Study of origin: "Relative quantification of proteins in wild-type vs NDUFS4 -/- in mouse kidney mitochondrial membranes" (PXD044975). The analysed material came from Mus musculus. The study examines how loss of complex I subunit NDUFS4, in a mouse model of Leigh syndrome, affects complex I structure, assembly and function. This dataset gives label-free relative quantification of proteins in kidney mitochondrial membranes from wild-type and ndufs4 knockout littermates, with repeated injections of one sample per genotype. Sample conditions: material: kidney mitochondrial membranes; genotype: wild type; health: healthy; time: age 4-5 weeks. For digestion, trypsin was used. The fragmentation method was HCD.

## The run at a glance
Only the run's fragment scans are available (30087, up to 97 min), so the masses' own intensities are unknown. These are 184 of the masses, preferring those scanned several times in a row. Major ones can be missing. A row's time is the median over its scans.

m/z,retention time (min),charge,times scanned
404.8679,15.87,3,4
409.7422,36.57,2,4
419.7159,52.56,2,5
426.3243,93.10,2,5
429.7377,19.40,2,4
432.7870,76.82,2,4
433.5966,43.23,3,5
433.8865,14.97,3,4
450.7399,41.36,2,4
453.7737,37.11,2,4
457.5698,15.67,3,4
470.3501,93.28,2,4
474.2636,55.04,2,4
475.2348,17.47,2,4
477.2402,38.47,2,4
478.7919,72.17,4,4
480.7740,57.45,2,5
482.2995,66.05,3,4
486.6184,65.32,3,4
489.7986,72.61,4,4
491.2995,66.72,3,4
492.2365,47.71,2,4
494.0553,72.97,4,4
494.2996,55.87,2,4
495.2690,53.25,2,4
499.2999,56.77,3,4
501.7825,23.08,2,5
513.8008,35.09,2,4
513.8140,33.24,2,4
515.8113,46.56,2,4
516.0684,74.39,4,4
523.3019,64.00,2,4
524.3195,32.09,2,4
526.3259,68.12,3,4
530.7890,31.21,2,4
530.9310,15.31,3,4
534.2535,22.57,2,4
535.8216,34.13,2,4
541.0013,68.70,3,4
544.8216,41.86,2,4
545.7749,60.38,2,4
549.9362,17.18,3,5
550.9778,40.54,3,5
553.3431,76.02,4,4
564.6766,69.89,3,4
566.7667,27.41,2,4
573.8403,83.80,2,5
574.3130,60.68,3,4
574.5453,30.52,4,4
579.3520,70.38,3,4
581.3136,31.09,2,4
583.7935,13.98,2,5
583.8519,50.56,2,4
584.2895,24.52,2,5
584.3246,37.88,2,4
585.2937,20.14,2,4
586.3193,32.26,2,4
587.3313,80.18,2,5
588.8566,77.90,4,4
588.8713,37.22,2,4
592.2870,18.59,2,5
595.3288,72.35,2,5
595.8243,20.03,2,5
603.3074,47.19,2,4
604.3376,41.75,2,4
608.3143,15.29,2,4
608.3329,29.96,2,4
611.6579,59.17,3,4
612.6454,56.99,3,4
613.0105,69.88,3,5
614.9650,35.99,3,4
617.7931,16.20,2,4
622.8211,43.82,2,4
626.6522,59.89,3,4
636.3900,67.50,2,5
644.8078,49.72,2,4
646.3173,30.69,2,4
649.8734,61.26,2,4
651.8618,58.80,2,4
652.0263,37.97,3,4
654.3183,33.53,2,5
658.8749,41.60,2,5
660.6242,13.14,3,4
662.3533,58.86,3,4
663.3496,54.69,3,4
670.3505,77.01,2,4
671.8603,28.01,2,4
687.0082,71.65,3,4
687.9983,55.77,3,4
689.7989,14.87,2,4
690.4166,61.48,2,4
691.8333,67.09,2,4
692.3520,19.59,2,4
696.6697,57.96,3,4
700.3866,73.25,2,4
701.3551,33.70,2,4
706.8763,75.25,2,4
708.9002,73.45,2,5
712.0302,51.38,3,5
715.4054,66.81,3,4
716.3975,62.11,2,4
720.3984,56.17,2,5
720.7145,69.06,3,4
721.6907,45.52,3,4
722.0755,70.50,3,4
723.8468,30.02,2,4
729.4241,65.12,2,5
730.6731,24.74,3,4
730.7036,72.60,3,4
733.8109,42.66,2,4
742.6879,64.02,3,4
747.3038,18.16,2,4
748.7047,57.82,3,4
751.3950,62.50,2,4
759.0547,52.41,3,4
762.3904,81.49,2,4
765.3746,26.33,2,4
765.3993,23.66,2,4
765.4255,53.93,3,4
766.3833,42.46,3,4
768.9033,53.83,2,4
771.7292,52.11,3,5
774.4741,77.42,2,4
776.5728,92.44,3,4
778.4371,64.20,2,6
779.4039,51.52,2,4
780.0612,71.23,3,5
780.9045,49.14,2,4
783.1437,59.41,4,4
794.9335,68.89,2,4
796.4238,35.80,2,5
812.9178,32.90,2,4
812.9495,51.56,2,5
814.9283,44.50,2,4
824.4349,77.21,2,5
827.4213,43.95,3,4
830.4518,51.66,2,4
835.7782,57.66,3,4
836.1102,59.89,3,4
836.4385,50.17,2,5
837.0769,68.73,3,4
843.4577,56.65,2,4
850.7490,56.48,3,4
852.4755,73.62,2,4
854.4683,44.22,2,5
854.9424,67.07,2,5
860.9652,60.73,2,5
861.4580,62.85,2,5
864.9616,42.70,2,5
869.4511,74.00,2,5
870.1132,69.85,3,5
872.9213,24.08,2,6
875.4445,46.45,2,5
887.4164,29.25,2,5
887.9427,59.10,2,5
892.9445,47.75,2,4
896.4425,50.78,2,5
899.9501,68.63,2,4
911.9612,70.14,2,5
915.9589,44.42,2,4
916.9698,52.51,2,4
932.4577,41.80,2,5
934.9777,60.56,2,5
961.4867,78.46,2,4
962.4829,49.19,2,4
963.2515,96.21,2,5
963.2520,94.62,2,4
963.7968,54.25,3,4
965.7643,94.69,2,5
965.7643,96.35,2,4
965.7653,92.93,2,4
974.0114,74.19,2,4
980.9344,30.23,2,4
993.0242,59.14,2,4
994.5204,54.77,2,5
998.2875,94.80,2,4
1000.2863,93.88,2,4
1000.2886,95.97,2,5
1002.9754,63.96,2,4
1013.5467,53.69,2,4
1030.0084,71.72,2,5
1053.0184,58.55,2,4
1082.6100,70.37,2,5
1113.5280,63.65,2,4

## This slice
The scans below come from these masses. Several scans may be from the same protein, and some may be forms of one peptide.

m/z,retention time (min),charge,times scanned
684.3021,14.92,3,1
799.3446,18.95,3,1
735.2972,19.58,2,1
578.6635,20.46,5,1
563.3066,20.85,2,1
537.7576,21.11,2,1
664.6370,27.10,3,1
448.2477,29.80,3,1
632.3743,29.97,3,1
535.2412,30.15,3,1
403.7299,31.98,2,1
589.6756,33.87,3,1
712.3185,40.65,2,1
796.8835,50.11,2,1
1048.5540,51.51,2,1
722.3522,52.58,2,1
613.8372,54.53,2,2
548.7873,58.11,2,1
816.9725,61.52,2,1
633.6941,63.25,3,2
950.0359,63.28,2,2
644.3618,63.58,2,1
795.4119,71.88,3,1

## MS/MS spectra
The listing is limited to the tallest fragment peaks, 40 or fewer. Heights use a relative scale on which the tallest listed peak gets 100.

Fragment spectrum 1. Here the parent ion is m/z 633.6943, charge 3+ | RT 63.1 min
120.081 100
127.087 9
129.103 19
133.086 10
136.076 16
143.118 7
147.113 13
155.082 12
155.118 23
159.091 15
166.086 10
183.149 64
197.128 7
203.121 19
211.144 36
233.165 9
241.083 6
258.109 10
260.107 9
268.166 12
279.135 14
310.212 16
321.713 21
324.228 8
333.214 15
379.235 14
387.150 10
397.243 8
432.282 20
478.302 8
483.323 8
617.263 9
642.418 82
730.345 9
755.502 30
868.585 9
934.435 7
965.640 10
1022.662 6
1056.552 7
Peak annotations:
- 120.081: Imm-F
- 642.418: y(6)
- 183.149: internal PI-CO
- 211.144: internal PI
- 755.502: y(7)
- 321.713: y(6)(2+)
- 432.282: y(4)
- 129.103: y(1)-H2O
- 203.121: a(2)
- 310.212: internal PIV
- 333.214: y(3)
- 147.113: y(1)
- 155.082: internal GP
- 268.166: internal GPI
- 387.150: internal QEE
- 965.640: y(9)
- 258.109: internal QE
- 868.585: y(8)
- 260.107: internal MQ
- 730.345: b(6)
- 617.263: b(5)
- 127.087: internal GP-CO
- 324.228: internal PIL
- 483.323: y(9)(2+)
- 397.243: internal PIVS
- 934.435: b(8)
- 1022.662: y(10)
Interpretation: VMQEEIFGPILPIVSVK
ID confidence: firm, 99%
From: Aldehyde dehydrogenase family 3 member A2 (Aldh3a2, P47740)

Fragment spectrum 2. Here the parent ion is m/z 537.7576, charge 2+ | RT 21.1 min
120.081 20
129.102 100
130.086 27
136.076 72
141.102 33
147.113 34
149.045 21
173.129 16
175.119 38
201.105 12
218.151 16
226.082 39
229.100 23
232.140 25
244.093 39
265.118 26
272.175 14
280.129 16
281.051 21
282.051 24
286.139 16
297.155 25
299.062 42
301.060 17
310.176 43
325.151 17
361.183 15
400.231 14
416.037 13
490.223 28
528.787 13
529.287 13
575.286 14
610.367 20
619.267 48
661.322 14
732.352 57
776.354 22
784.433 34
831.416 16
Peak annotations:
- 732.352: y(6)
- 619.267: y(5)
- 226.082: b(2)-H2O
- 244.093: b(2)
- 175.119: y(1)
- 490.223: y(4)
- 232.140: y(2)
- 325.151: b(3)-H2O
- 831.416: y(7)
- 361.183: y(3)
Interpretation: ENVLEEEGR
ID confidence: firm, 99%
From: PDZK1-interacting protein 1 (Pdzk1ip1, Q9CQH0)

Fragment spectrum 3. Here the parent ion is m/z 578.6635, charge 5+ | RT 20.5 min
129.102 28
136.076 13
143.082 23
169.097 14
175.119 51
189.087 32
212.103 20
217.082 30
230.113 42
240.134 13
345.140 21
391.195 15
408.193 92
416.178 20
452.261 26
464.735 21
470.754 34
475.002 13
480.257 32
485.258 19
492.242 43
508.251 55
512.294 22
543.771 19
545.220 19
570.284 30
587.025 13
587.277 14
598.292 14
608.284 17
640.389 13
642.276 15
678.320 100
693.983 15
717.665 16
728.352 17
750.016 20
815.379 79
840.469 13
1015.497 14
Peak annotations:
- 175.119: y(1)
- 189.087: a(2)
- 217.082: b(2)
- 512.294: y(4)
- 345.140: b(3)
- 416.178: b(4)
- 750.016: y(21)(3+)
- 545.220: b(5)
- 485.258: y(8)(2+)
- 728.352: y(13)(2+)
- 608.284: y(16)(3+)
- 717.665: y(20)(3+)
- 642.276: b(6)
- 693.983: y(19)(3+)
- 598.292: y(10)-NH3(2+)
- 240.134: internal PAA
- 840.469: y(7)
- 640.389: y(5)
Interpretation: SEQAEPPAAADTHEAGDQN[Deamidated]EAEKSHLR
ID confidence: good, 85%
From: Na(+)/H(+) exchange regulatory cofactor NHE-RF1 (Nherf1, P70441)

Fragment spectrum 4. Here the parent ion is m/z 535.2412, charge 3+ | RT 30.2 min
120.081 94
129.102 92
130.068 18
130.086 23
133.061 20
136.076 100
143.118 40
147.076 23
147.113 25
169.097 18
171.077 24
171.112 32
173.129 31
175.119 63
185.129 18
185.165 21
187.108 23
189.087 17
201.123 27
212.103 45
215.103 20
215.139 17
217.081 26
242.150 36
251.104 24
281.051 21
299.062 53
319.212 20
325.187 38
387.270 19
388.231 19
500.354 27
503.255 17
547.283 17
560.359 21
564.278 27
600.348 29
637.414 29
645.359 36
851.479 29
Peak annotations:
- 136.076: Imm-Y
- 175.119: y(1)
- 187.108: a(2)
- 215.103: b(2)
- 388.231: y(3)
- 503.255: y(4)
Interpretation: VDYGEYMDKN[Deamidated]NVR
ID confidence: tentative, 40%
From: Single-stranded DNA-binding protein (Ssbp1, Q8R2K3), if the peptide is right

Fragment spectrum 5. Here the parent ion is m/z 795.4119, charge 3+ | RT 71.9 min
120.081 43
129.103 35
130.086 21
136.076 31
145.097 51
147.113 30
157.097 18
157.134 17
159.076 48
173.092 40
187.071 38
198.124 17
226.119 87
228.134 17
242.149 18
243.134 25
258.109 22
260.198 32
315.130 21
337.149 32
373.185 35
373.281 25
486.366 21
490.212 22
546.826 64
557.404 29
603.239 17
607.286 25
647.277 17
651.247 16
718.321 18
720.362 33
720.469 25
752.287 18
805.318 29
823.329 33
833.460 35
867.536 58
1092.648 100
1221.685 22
Peak annotations:
- 1092.648: y(9)
- 226.119: internal PQ
- 546.826: y(9)(2+)
- 867.536: y(7)
- 145.097: a(2)
- 159.076: internal AD-CO
- 120.081: Imm-F
- 173.092: b(2)
- 187.071: internal AD
- 129.103: y(1)-H2O
- 373.185: internal PQF
- 823.329: b(8)
- 260.198: y(2)
- 136.076: Imm-Y
- 147.113: y(1)
- 557.404: y(5)
- 805.318: b(8)-H2O
- 373.281: y(3)
- 243.134: internal IE
- 607.286: internal PQFYA
- 720.469: y(6)
- 1221.685: y(10)
- 130.086: y(1)-NH3
- 486.366: y(4)
- 157.097: internal VG
- 242.149: internal GAI
- 752.287: b(7)
- 228.134: internal AVG
- 603.239: b(6)-H2O
- 198.124: internal PQ-CO
Interpretation: TADGEFMAVGAIEPQFYALLLK
ID confidence: firm, 99%
From: Alpha-methylacyl-CoA racemase (Amacr, O09174)

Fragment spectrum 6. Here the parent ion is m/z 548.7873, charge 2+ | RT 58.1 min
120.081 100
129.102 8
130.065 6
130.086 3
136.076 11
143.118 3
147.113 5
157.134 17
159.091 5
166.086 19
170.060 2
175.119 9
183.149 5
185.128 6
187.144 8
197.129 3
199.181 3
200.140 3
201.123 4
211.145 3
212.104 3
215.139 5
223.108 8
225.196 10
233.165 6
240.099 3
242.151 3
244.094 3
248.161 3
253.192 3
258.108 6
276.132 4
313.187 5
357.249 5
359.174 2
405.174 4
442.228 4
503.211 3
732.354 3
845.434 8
Peak annotations:
- 120.081: Imm-F
- 166.086: y(1)
- 157.134: a(2)
- 187.144: internal TL-CO
- 258.108: internal QE
- 185.128: b(2)
- 313.187: b(3)
- 215.139: internal TL
- 276.132: internal FQ
- 405.174: internal QEF
- 442.228: b(4)
- 240.099: internal QE-H2O
- 242.151: internal IQ
- 197.129: internal TL-H2O
Interpretation: AIQEFQTLF
ID confidence: tentative, 45%
From: Acyl-coenzyme A thioesterase THEM4 (Them4, Q3UUI3), if the peptide is right

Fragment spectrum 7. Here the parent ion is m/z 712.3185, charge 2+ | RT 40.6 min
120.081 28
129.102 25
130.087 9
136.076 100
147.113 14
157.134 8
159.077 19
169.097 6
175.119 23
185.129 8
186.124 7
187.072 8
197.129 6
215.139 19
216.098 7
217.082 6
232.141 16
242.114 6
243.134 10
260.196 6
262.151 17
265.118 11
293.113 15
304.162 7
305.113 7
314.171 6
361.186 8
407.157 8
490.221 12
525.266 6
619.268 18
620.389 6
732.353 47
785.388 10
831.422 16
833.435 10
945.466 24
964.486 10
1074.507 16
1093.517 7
Compared with scan 2, the neutral mass is about 349.12 Da heavier. Recurring here: scan 2's y(1), y(2), y(3), y(4), y(5), y(6) and y(7).
Peak annotations:
- 136.076: Imm-Y
- 732.353: y(6)
- 945.466: y(8)
- 175.119: y(1)
- 215.139: internal LE-CO
- 159.077: a(2)
- 619.268: y(5)
- 1074.507: y(9)
- 831.422: y(7)
- 232.141: y(2)
- 293.113: internal YE
- 490.221: y(4)
- 265.118: internal YE-CO
- 243.134: internal LE
- 361.186: y(3)
- 187.072: b(2)
- 407.157: internal YEN
Interpretation: N[Deamidated]AYENVLEEEGR
ID confidence: firm, 98%
From: PDZK1-interacting protein 1 (Pdzk1ip1, Q9CQH0)

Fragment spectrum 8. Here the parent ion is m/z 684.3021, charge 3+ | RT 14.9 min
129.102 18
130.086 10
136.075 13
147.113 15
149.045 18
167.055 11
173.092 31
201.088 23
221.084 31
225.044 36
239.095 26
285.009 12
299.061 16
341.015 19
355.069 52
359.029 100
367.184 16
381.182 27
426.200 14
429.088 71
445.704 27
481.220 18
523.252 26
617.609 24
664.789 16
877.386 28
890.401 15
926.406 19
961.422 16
Peak annotations:
- 173.092: a(2)
- 877.386: y(17)(2+)
- 445.704: y(8)(2+)
- 523.252: internal PPAAAD
- 617.609: y(18)(3+)
- 201.088: b(2)
- 481.220: b(10)(2+)
- 129.102: y(1)-H2O
- 961.422: b(10)
- 664.789: y(12)(2+)
- 147.113: y(1)
- 890.401: y(8)
- 426.200: internal PAAAD
- 130.086: y(1)-NH3
Interpretation: AEPPAAADTHEAGDQNEAEK
ID confidence: good, 90%
From: Na(+)/H(+) exchange regulatory cofactor NHE-RF1 (Nherf1, P70441)

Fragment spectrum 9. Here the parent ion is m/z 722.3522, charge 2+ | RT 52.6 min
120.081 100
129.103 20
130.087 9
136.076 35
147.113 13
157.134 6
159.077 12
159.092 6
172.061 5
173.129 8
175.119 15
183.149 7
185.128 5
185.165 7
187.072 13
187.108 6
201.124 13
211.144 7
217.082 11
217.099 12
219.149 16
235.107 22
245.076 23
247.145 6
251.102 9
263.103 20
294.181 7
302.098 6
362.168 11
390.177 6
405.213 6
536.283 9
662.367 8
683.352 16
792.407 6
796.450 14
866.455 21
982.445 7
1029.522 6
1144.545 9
Peak annotations:
- 120.081: Imm-F
- 136.076: Imm-Y
- 245.076: b(2)
- 129.103: y(1)-H2O
- 147.113: y(1)
- 217.082: a(2)
- 130.087: y(1)-NH3
- 187.108: y(2)-NH3
Interpretation: DELSYFLVDSAGK
ID confidence: speculative, 35%
From: Phosphatidylinositol-3-phosphatase SAC1 (Sacm1l, Q9EP69), if the peptide is right

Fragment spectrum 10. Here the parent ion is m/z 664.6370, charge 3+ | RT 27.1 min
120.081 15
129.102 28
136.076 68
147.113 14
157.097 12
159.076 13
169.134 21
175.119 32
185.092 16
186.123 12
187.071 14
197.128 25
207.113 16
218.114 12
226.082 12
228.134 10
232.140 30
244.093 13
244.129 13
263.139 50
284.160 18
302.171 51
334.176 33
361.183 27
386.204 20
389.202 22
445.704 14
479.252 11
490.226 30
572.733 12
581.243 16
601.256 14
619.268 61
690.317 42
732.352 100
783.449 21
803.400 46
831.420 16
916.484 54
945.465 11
Relative to scan 7, this peptide measures about 568.27 Da heavier. The peaks in common include that scan's y(1), y(2), y(3), y(4), y(5), y(6), y(7) and y(8).
Peak annotations:
- 732.352: y(6)
- 136.076: Imm-Y
- 619.268: y(5)
- 175.119: y(1)
- 490.226: y(4)
- 232.140: y(2)
- 361.183: y(3)
- 831.420: y(7)
- 581.243: b(10)(2+)
- 601.256: y(5)-H2O
- 572.733: b(10)-NH3(2+)
- 945.465: y(8)
Interpretation: SSEHKN[Deamidated]AYENVLEEEGR
ID confidence: good, 85%
From: PDZK1-interacting protein 1 (Pdzk1ip1, Q9CQH0)

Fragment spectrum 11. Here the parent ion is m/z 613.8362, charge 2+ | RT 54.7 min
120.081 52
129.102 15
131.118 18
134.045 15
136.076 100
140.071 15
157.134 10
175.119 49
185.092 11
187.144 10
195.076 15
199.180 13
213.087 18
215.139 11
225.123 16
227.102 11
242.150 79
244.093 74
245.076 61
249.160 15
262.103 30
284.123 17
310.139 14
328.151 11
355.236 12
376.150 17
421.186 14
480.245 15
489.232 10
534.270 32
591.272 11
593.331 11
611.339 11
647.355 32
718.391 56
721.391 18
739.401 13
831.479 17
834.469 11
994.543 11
Peak annotations:
- 242.150: b(2)
- 244.093: y(2)-H2O
- 245.076: y(2)-NH3
- 262.103: y(2)
- 721.391: b(7)-H2O
- 284.123: internal GPE
- 225.123: b(2)-NH3
- 134.045: y(1)
- 310.139: internal PET-H2O
- 739.401: b(7)
- 355.236: b(3)
- 328.151: internal PET
- 834.469: b(8)-H2O
Interpretation: LQLGPETLLQD
ID confidence: firm, 99%
From: Alpha-methylacyl-CoA racemase (Amacr, O09174)

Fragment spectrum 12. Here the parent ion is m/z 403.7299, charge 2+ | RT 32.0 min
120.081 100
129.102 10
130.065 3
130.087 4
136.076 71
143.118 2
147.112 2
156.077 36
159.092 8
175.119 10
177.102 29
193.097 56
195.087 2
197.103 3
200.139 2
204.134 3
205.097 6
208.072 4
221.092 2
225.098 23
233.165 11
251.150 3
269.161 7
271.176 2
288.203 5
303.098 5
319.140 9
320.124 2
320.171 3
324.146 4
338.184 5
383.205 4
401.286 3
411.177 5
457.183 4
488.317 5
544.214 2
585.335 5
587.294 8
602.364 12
Peak annotations:
- 120.081: Imm-F
- 177.102: a(2)
- 602.364: y(5)
- 175.119: y(1)
- 319.140: b(3)
- 205.097: b(2)
- 288.203: y(2)
- 585.335: y(5)-NH3
- 488.317: y(4)
- 401.286: y(3)
- 271.176: y(2)-NH3
Interpretation: GFNSLLR
ID confidence: firm, 98%
From: Phosphatidylinositol-3-phosphatase SAC1 (Sacm1l, Q9EP69)

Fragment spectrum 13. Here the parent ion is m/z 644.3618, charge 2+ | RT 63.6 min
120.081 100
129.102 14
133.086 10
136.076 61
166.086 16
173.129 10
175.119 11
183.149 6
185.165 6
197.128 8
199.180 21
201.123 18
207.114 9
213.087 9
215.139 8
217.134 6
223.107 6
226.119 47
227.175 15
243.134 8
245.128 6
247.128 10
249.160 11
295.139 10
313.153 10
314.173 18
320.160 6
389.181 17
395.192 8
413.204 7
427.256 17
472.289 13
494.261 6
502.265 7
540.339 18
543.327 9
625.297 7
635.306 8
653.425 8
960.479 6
Peak annotations:
- 136.076: Imm-Y
- 199.180: a(2)
- 314.173: internal LAE
- 540.339: b(5)
- 427.256: b(4)
- 389.181: internal PQY
- 227.175: b(2)
- 247.128: y(2)
- 653.425: b(6)
- 635.306: y(5)
- 502.265: internal LPQY
Interpretation: ILAELLPQYLD
ID confidence: firm, 99%
From: Aldehyde dehydrogenase family 3 member A2 (Aldh3a2, P47740)

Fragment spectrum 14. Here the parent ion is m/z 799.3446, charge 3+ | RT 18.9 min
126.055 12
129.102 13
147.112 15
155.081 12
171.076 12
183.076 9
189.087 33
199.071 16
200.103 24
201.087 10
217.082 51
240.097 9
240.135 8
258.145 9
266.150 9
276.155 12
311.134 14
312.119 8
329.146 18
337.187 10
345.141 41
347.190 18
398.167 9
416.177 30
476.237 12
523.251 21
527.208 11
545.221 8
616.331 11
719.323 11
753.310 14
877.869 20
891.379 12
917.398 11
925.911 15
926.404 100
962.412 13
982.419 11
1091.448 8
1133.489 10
Relative to scan 3, the neutral mass is about 493.27 Da lighter. Shared peaks include scan 3's b(2), b(3), b(4) and b(5). Shifted by that mass: scan 3's y(7) to 347.190 (y(3) here).
Peak annotations:
- 926.404: y(18)(2+)
- 217.082: b(2)
- 345.141: b(3)
- 189.087: a(2)
- 416.177: b(4)
- 200.103: internal QA
- 523.251: internal PPAAAD
- 877.869: y(17)(2+)
- 347.190: y(3)
- 329.146: internal EQA
- 199.071: b(2)-H2O
- 147.112: y(1)
- 311.134: internal EQA-H2O
- 962.412: y(9)
- 129.102: y(1)-H2O
- 276.155: y(2)
- 476.237: y(4)
- 891.379: y(8)
- 527.208: b(5)-H2O
- 719.323: y(6)
- 982.419: y(19)-NH3(2+)
- 917.398: y(18)-H2O(2+)
- 201.087: internal AE
- 337.187: internal PPAA
- 398.167: b(4)-H2O
- 258.145: y(2)-H2O
- 183.076: internal AE-H2O
- 266.150: internal PPA
- 240.135: internal PAA
- 1091.448: y(10)
- 545.221: b(5)
Interpretation: SEQAEPPAAADTHEAGDQN[Deamidated]EAEK
ID confidence: good, 95%
From: Na(+)/H(+) exchange regulatory cofactor NHE-RF1 (Nherf1, P70441)

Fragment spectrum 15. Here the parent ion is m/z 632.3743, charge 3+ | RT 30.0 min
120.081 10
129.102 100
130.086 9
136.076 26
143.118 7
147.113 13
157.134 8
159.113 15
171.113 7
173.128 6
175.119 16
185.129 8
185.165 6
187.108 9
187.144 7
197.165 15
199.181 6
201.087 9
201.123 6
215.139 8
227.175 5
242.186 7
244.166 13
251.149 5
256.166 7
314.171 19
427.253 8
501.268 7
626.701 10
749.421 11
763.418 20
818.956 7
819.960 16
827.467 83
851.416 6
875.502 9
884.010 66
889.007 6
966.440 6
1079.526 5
Peak annotations:
- 129.102: y(1)-H2O
- 827.467: y(14)(2+)
- 884.010: y(15)(2+)
- 147.113: y(1)
- 749.421: y(12)(2+)
- 626.701: parent-NH3(3+)
- 875.502: y(15)-NH3(2+)
- 130.086: y(1)-NH3
- 501.268: y(4)
- 818.956: y(14)-NH3(2+)
- 242.186: b(2)
Interpretation: KLGVSIREELLRPQEK
ID confidence: good, 90%
From: Na(+)/H(+) exchange regulatory cofactor NHE-RF1 (Nherf1, P70441)

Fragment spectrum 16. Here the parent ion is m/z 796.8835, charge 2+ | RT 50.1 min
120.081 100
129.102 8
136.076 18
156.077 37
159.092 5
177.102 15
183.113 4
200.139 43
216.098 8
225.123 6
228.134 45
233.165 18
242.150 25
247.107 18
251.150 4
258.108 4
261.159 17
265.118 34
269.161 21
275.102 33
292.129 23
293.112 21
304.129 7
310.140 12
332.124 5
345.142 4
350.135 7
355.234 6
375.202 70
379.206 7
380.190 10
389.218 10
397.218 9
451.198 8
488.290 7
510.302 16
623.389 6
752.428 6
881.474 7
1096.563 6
Peak annotations:
- 120.081: Imm-F
- 156.077: y(1)
- 265.118: a(2)
- 275.102: b(2)-H2O
- 242.150: internal LQ
- 292.129: internal GFS
- 269.161: y(2)
- 293.112: b(2)
- 136.076: Imm-Y
- 510.302: y(4)
- 380.190: y(3)-NH3
- 397.218: y(3)
- 216.098: internal SQ
- 350.135: b(3)
- 881.474: y(7)
- 379.206: y(3)-H2O
- 1096.563: y(9)
- 623.389: y(5)
- 752.428: y(6)
- 355.234: internal ILQ
- 332.124: b(3)-H2O
- 258.108: internal QE
- 345.142: internal SQE
- 251.150: y(2)-H2O
Interpretation: EYGFSQEEILQLH
ID confidence: firm, 99%
From: Alpha-methylacyl-CoA racemase (Amacr, O09174)

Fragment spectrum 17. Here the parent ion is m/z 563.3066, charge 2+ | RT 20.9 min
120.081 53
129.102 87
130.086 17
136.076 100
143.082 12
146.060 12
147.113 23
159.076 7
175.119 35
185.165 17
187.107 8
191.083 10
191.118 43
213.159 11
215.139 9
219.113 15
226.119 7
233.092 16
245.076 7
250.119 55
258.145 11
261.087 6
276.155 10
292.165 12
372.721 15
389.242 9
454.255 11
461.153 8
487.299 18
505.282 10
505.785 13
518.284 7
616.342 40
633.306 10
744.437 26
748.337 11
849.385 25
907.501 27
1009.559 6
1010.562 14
Peak annotations:
- 136.076: Imm-Y
- 120.081: Imm-F
- 191.118: a(2)
- 616.342: y(5)
- 175.119: y(1)
- 907.501: y(7)
- 744.437: y(6)
- 487.299: y(4)
- 219.113: b(2)
- 372.721: y(6)(2+)
- 292.165: internal YK
- 258.145: internal KE
- 454.255: y(7)(2+)
Interpretation: AFYKEQLAR
ID confidence: firm, 99%
From: MICOS complex subunit Mic19 (Chchd3, Q9CRB9)

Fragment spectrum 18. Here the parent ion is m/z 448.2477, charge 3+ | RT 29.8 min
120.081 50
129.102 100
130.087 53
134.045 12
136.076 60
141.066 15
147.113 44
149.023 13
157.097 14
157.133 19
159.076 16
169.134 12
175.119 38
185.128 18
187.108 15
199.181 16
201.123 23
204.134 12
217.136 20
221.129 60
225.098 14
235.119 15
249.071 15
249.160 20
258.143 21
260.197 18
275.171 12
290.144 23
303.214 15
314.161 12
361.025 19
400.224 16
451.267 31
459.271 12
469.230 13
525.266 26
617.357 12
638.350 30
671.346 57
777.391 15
Peak annotations:
- 129.102: y(1)-H2O
- 130.087: y(1)-NH3
- 147.113: y(1)
- 260.197: y(2)
- 235.119: b(2)
- 469.230: b(4)
- 314.161: b(3)-H2O
Interpretation: HPPHIEIQMLK
ID confidence: fair, 80%
From: Beta-2-microglobulin (B2m, P01887), if the peptide is right

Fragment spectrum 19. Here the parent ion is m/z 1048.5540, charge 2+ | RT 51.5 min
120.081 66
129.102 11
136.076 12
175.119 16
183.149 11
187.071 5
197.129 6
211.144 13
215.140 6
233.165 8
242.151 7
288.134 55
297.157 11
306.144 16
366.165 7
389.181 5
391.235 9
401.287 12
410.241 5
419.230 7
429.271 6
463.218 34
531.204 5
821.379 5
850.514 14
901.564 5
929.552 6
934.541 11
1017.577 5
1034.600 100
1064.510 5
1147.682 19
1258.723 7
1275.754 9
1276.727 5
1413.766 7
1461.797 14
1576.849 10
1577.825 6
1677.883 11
Peak annotations:
- 1034.600: y(10)
- 120.081: Imm-F
- 288.134: b(3)-H2O
- 1147.682: y(11)
- 306.144: b(3)
- 850.514: y(8)
- 1461.797: y(14)
- 211.144: internal LP
- 1677.883: y(16)
- 183.149: internal LP-CO
- 1576.849: y(15)
- 1275.754: y(12)
- 391.235: a(4)
- 419.230: b(4)
- 242.151: internal QL
- 1258.723: y(12)-NH3
- 215.140: internal IT
- 429.271: y(4)
- 197.129: internal IT-H2O
- 1017.577: y(10)-NH3
- 187.071: internal GE
- 821.379: b(8)
Interpretation: ASFITDGEQLPSPRPAPLLS
ID confidence: good, 90%
From: Alpha-methylacyl-CoA racemase (Amacr, O09174)

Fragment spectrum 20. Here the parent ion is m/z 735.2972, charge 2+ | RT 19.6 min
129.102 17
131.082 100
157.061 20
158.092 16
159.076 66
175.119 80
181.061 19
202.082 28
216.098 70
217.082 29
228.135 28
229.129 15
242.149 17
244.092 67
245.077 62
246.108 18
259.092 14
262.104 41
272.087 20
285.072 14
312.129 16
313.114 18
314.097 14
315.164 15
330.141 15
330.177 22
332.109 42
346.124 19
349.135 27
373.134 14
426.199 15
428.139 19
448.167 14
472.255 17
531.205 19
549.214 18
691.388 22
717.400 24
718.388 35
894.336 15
Peak annotations:
- 131.082: a(2)
- 216.098: internal SQ
- 244.092: y(2)-H2O
- 159.076: b(2)
- 245.077: y(2)-NH3
- 332.109: y(3)-NH3
- 262.104: y(2)
- 217.082: internal DT
- 202.082: internal NS
- 228.135: internal LN
- 349.135: y(3)
- 346.124: internal SEE
- 531.205: b(6)-H2O
- 246.108: b(3)
- 549.214: b(6)
- 312.129: internal NSQ-H2O
- 894.336: b(9)
- 315.164: internal LNS
- 330.141: internal NSQ
- 448.167: b(5)
- 259.092: internal EE
Interpretation: SASSDTSEELNSQD
ID confidence: firm, 99%
From: Na(+)/H(+) exchange regulatory cofactor NHE-RF1 (Nherf1, P70441)

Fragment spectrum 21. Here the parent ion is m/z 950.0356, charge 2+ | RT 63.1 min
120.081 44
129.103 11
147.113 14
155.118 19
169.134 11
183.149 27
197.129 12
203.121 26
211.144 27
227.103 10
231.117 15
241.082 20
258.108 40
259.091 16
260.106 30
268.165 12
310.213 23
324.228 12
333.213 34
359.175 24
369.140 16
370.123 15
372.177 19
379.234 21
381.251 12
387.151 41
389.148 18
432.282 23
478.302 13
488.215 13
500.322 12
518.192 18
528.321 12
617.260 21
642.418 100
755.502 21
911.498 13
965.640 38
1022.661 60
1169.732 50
Same neutral mass as scan 1, at another charge and at about the same time. Shared peaks include that scan's b(5), y(1), y(3), y(4), y(6), y(7), y(9) and y(10).
Peak annotations:
- 642.418: y(6)
- 1022.661: y(10)
- 1169.732: y(11)
- 120.081: Imm-F
- 387.151: internal QEE
- 258.108: internal QE
- 965.640: y(9)
- 333.213: y(3)
- 260.106: internal MQ
- 183.149: internal PI-CO
- 211.144: internal PI
- 203.121: a(2)
- 359.175: b(3)
- 432.282: y(4)
- 310.213: internal PIV
- 755.502: y(7)
- 617.260: b(5)
- 241.082: internal EE-H2O
- 372.177: internal EEI
- 518.192: internal MQEE
- 389.148: internal MQE
- 369.140: internal QEE-H2O
- 259.091: internal EE
- 231.117: b(2)
- 147.113: y(1)
- 488.215: b(4)
- 324.228: internal PIL
- 381.251: internal GPIL
- 268.165: internal GPI
- 129.103: y(1)-H2O
Interpretation: VMQEEIFGPILPIVSVK
ID confidence: firm, 99%
From: Aldehyde dehydrogenase family 3 member A2 (Aldh3a2, P47740)

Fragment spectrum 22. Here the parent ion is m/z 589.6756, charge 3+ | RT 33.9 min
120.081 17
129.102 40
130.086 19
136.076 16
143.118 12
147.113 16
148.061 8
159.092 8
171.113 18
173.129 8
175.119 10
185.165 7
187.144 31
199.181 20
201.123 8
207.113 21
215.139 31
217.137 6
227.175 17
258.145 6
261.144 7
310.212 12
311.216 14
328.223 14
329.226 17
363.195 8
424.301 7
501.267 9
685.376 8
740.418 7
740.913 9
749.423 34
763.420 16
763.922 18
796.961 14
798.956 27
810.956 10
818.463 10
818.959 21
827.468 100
Relative to scan 15, the neutral mass is about 128.10 Da lighter. Recurring here: scan 15's y(1), y(4), y(12)(2+) and y(14)(2+).
Peak annotations:
- 827.468: y(14)(2+)
- 129.102: y(1)-H2O
- 749.423: y(12)(2+)
- 798.956: y(13)(2+)
- 818.959: y(14)-NH3(2+)
- 199.181: internal LL-CO
- 130.086: y(1)-NH3
- 171.113: b(2)
- 227.175: internal LL
- 147.113: y(1)
- 143.118: a(2)
- 818.463: y(14)-H2O(2+)
- 810.956: b(14)(2+)
- 740.913: y(12)-NH3(2+)
- 501.267: y(4)
- 201.123: internal SI
- 173.129: internal SI-CO
- 740.418: y(12)-H2O(2+)
- 258.145: y(2)-H2O
Interpretation: LGVSIREELLRPQEK
ID confidence: good, 90%
From: Na(+)/H(+) exchange regulatory cofactor NHE-RF1 (Nherf1, P70441)

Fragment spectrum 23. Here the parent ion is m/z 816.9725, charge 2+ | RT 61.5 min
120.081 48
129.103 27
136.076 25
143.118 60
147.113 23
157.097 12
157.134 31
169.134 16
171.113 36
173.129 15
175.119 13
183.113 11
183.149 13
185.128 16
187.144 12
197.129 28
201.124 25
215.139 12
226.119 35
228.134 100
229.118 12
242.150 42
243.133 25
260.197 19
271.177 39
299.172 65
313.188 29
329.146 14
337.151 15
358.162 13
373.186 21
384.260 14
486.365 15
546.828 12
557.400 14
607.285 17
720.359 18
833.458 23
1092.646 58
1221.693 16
Relative to scan 5, this peptide measures about 751.28 Da lighter. Recurring here: scan 5's y(1), y(2), y(4), y(5), y(9), y(9)(2+) and y(10).
Peak annotations:
- 228.134: b(3)
- 299.172: b(4)
- 143.118: a(2)
- 1092.646: y(9)
- 120.081: Imm-F
- 242.150: internal GAI
- 271.177: a(4)
- 171.113: b(2)
- 226.119: internal PQ
- 157.134: internal AI-CO
- 129.103: y(1)-H2O
- 243.133: internal IE
- 136.076: Imm-Y
- 147.113: y(1)
- 373.186: internal PQF
- 260.197: y(2)
- 607.285: internal PQFYA
- 185.128: internal AI
- 1221.693: y(10)
- 486.365: y(4)
- 557.400: y(5)
- 546.828: y(9)(2+)
- 215.139: internal IE-CO
- 157.097: internal VG
Interpretation: AVGAIEPQFYALLLK
ID confidence: firm, 99%
From: Alpha-methylacyl-CoA racemase (Amacr, O09174)

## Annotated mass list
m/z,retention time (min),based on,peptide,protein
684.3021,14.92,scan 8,AEPPAAADTHEAGDQNEAEK,Nherf1
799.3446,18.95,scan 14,SEQAEPPAAADTHEAGDQN[Deamidated]EAEK,Nherf1
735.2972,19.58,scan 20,SASSDTSEELNSQD,Nherf1
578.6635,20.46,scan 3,SEQAEPPAAADTHEAGDQN[Deamidated]EAEKSHLR,Nherf1
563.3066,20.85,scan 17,AFYKEQLAR,Chchd3
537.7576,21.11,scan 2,ENVLEEEGR,Pdzk1ip1
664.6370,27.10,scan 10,SSEHKN[Deamidated]AYENVLEEEGR,Pdzk1ip1
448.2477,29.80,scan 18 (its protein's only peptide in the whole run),HPPHIEIQMLK (uncertain),"B2m, if the peptide is right (rests on one peptide)"
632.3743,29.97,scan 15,KLGVSIREELLRPQEK,Nherf1
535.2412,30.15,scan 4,VDYGEYMDKN[Deamidated]NVR (only a guess),"Ssbp1, if the peptide is right"
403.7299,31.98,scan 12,GFNSLLR,Sacm1l
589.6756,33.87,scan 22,LGVSIREELLRPQEK,Nherf1
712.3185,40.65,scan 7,N[Deamidated]AYENVLEEEGR,Pdzk1ip1
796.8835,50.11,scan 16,EYGFSQEEILQLH,Amacr
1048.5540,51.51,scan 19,ASFITDGEQLPSPRPAPLLS,Amacr
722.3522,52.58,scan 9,DELSYFLVDSAGK (only a guess),"Sacm1l, if the peptide is right"
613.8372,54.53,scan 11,LQLGPETLLQD,Amacr
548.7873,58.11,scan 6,AIQEFQTLF (only a guess),"Them4, if the peptide is right"
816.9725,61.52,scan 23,AVGAIEPQFYALLLK,Amacr
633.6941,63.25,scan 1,VMQEEIFGPILPIVSVK,Aldh3a2
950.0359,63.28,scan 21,VMQEEIFGPILPIVSVK,Aldh3a2
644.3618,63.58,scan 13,ILAELLPQYLD,Aldh3a2
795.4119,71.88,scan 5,TADGEFMAVGAIEPQFYALLLK,Amacr

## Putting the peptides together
- Scans 1, 13 and 21: 2 peptides of Aldehyde dehydrogenase family 3 member A2 (Aldh3a2, P47740). These scans cover residues 146-156 and 327-343 of its 484 residues.
- Scans 2, 7 and 10: 3 peptides of PDZK1-interacting protein 1 (Pdzk1ip1, Q9CQH0). These scans cover residues 92-108 of its 114 residues.
- Scans 3, 8, 14, 15, 20 and 22: 6 peptides of Na(+)/H(+) exchange regulatory cofactor NHE-RF1 (Nherf1, P70441). These scans cover residues 101-143 and 283-296 of its 355 residues.
- Scans 5, 11, 16, 19 and 23: 5 peptides of Alpha-methylacyl-CoA racemase (Amacr, O09174). These scans cover residues 87-97, 224-245, 312-331 and 355-367 of its 381 residues.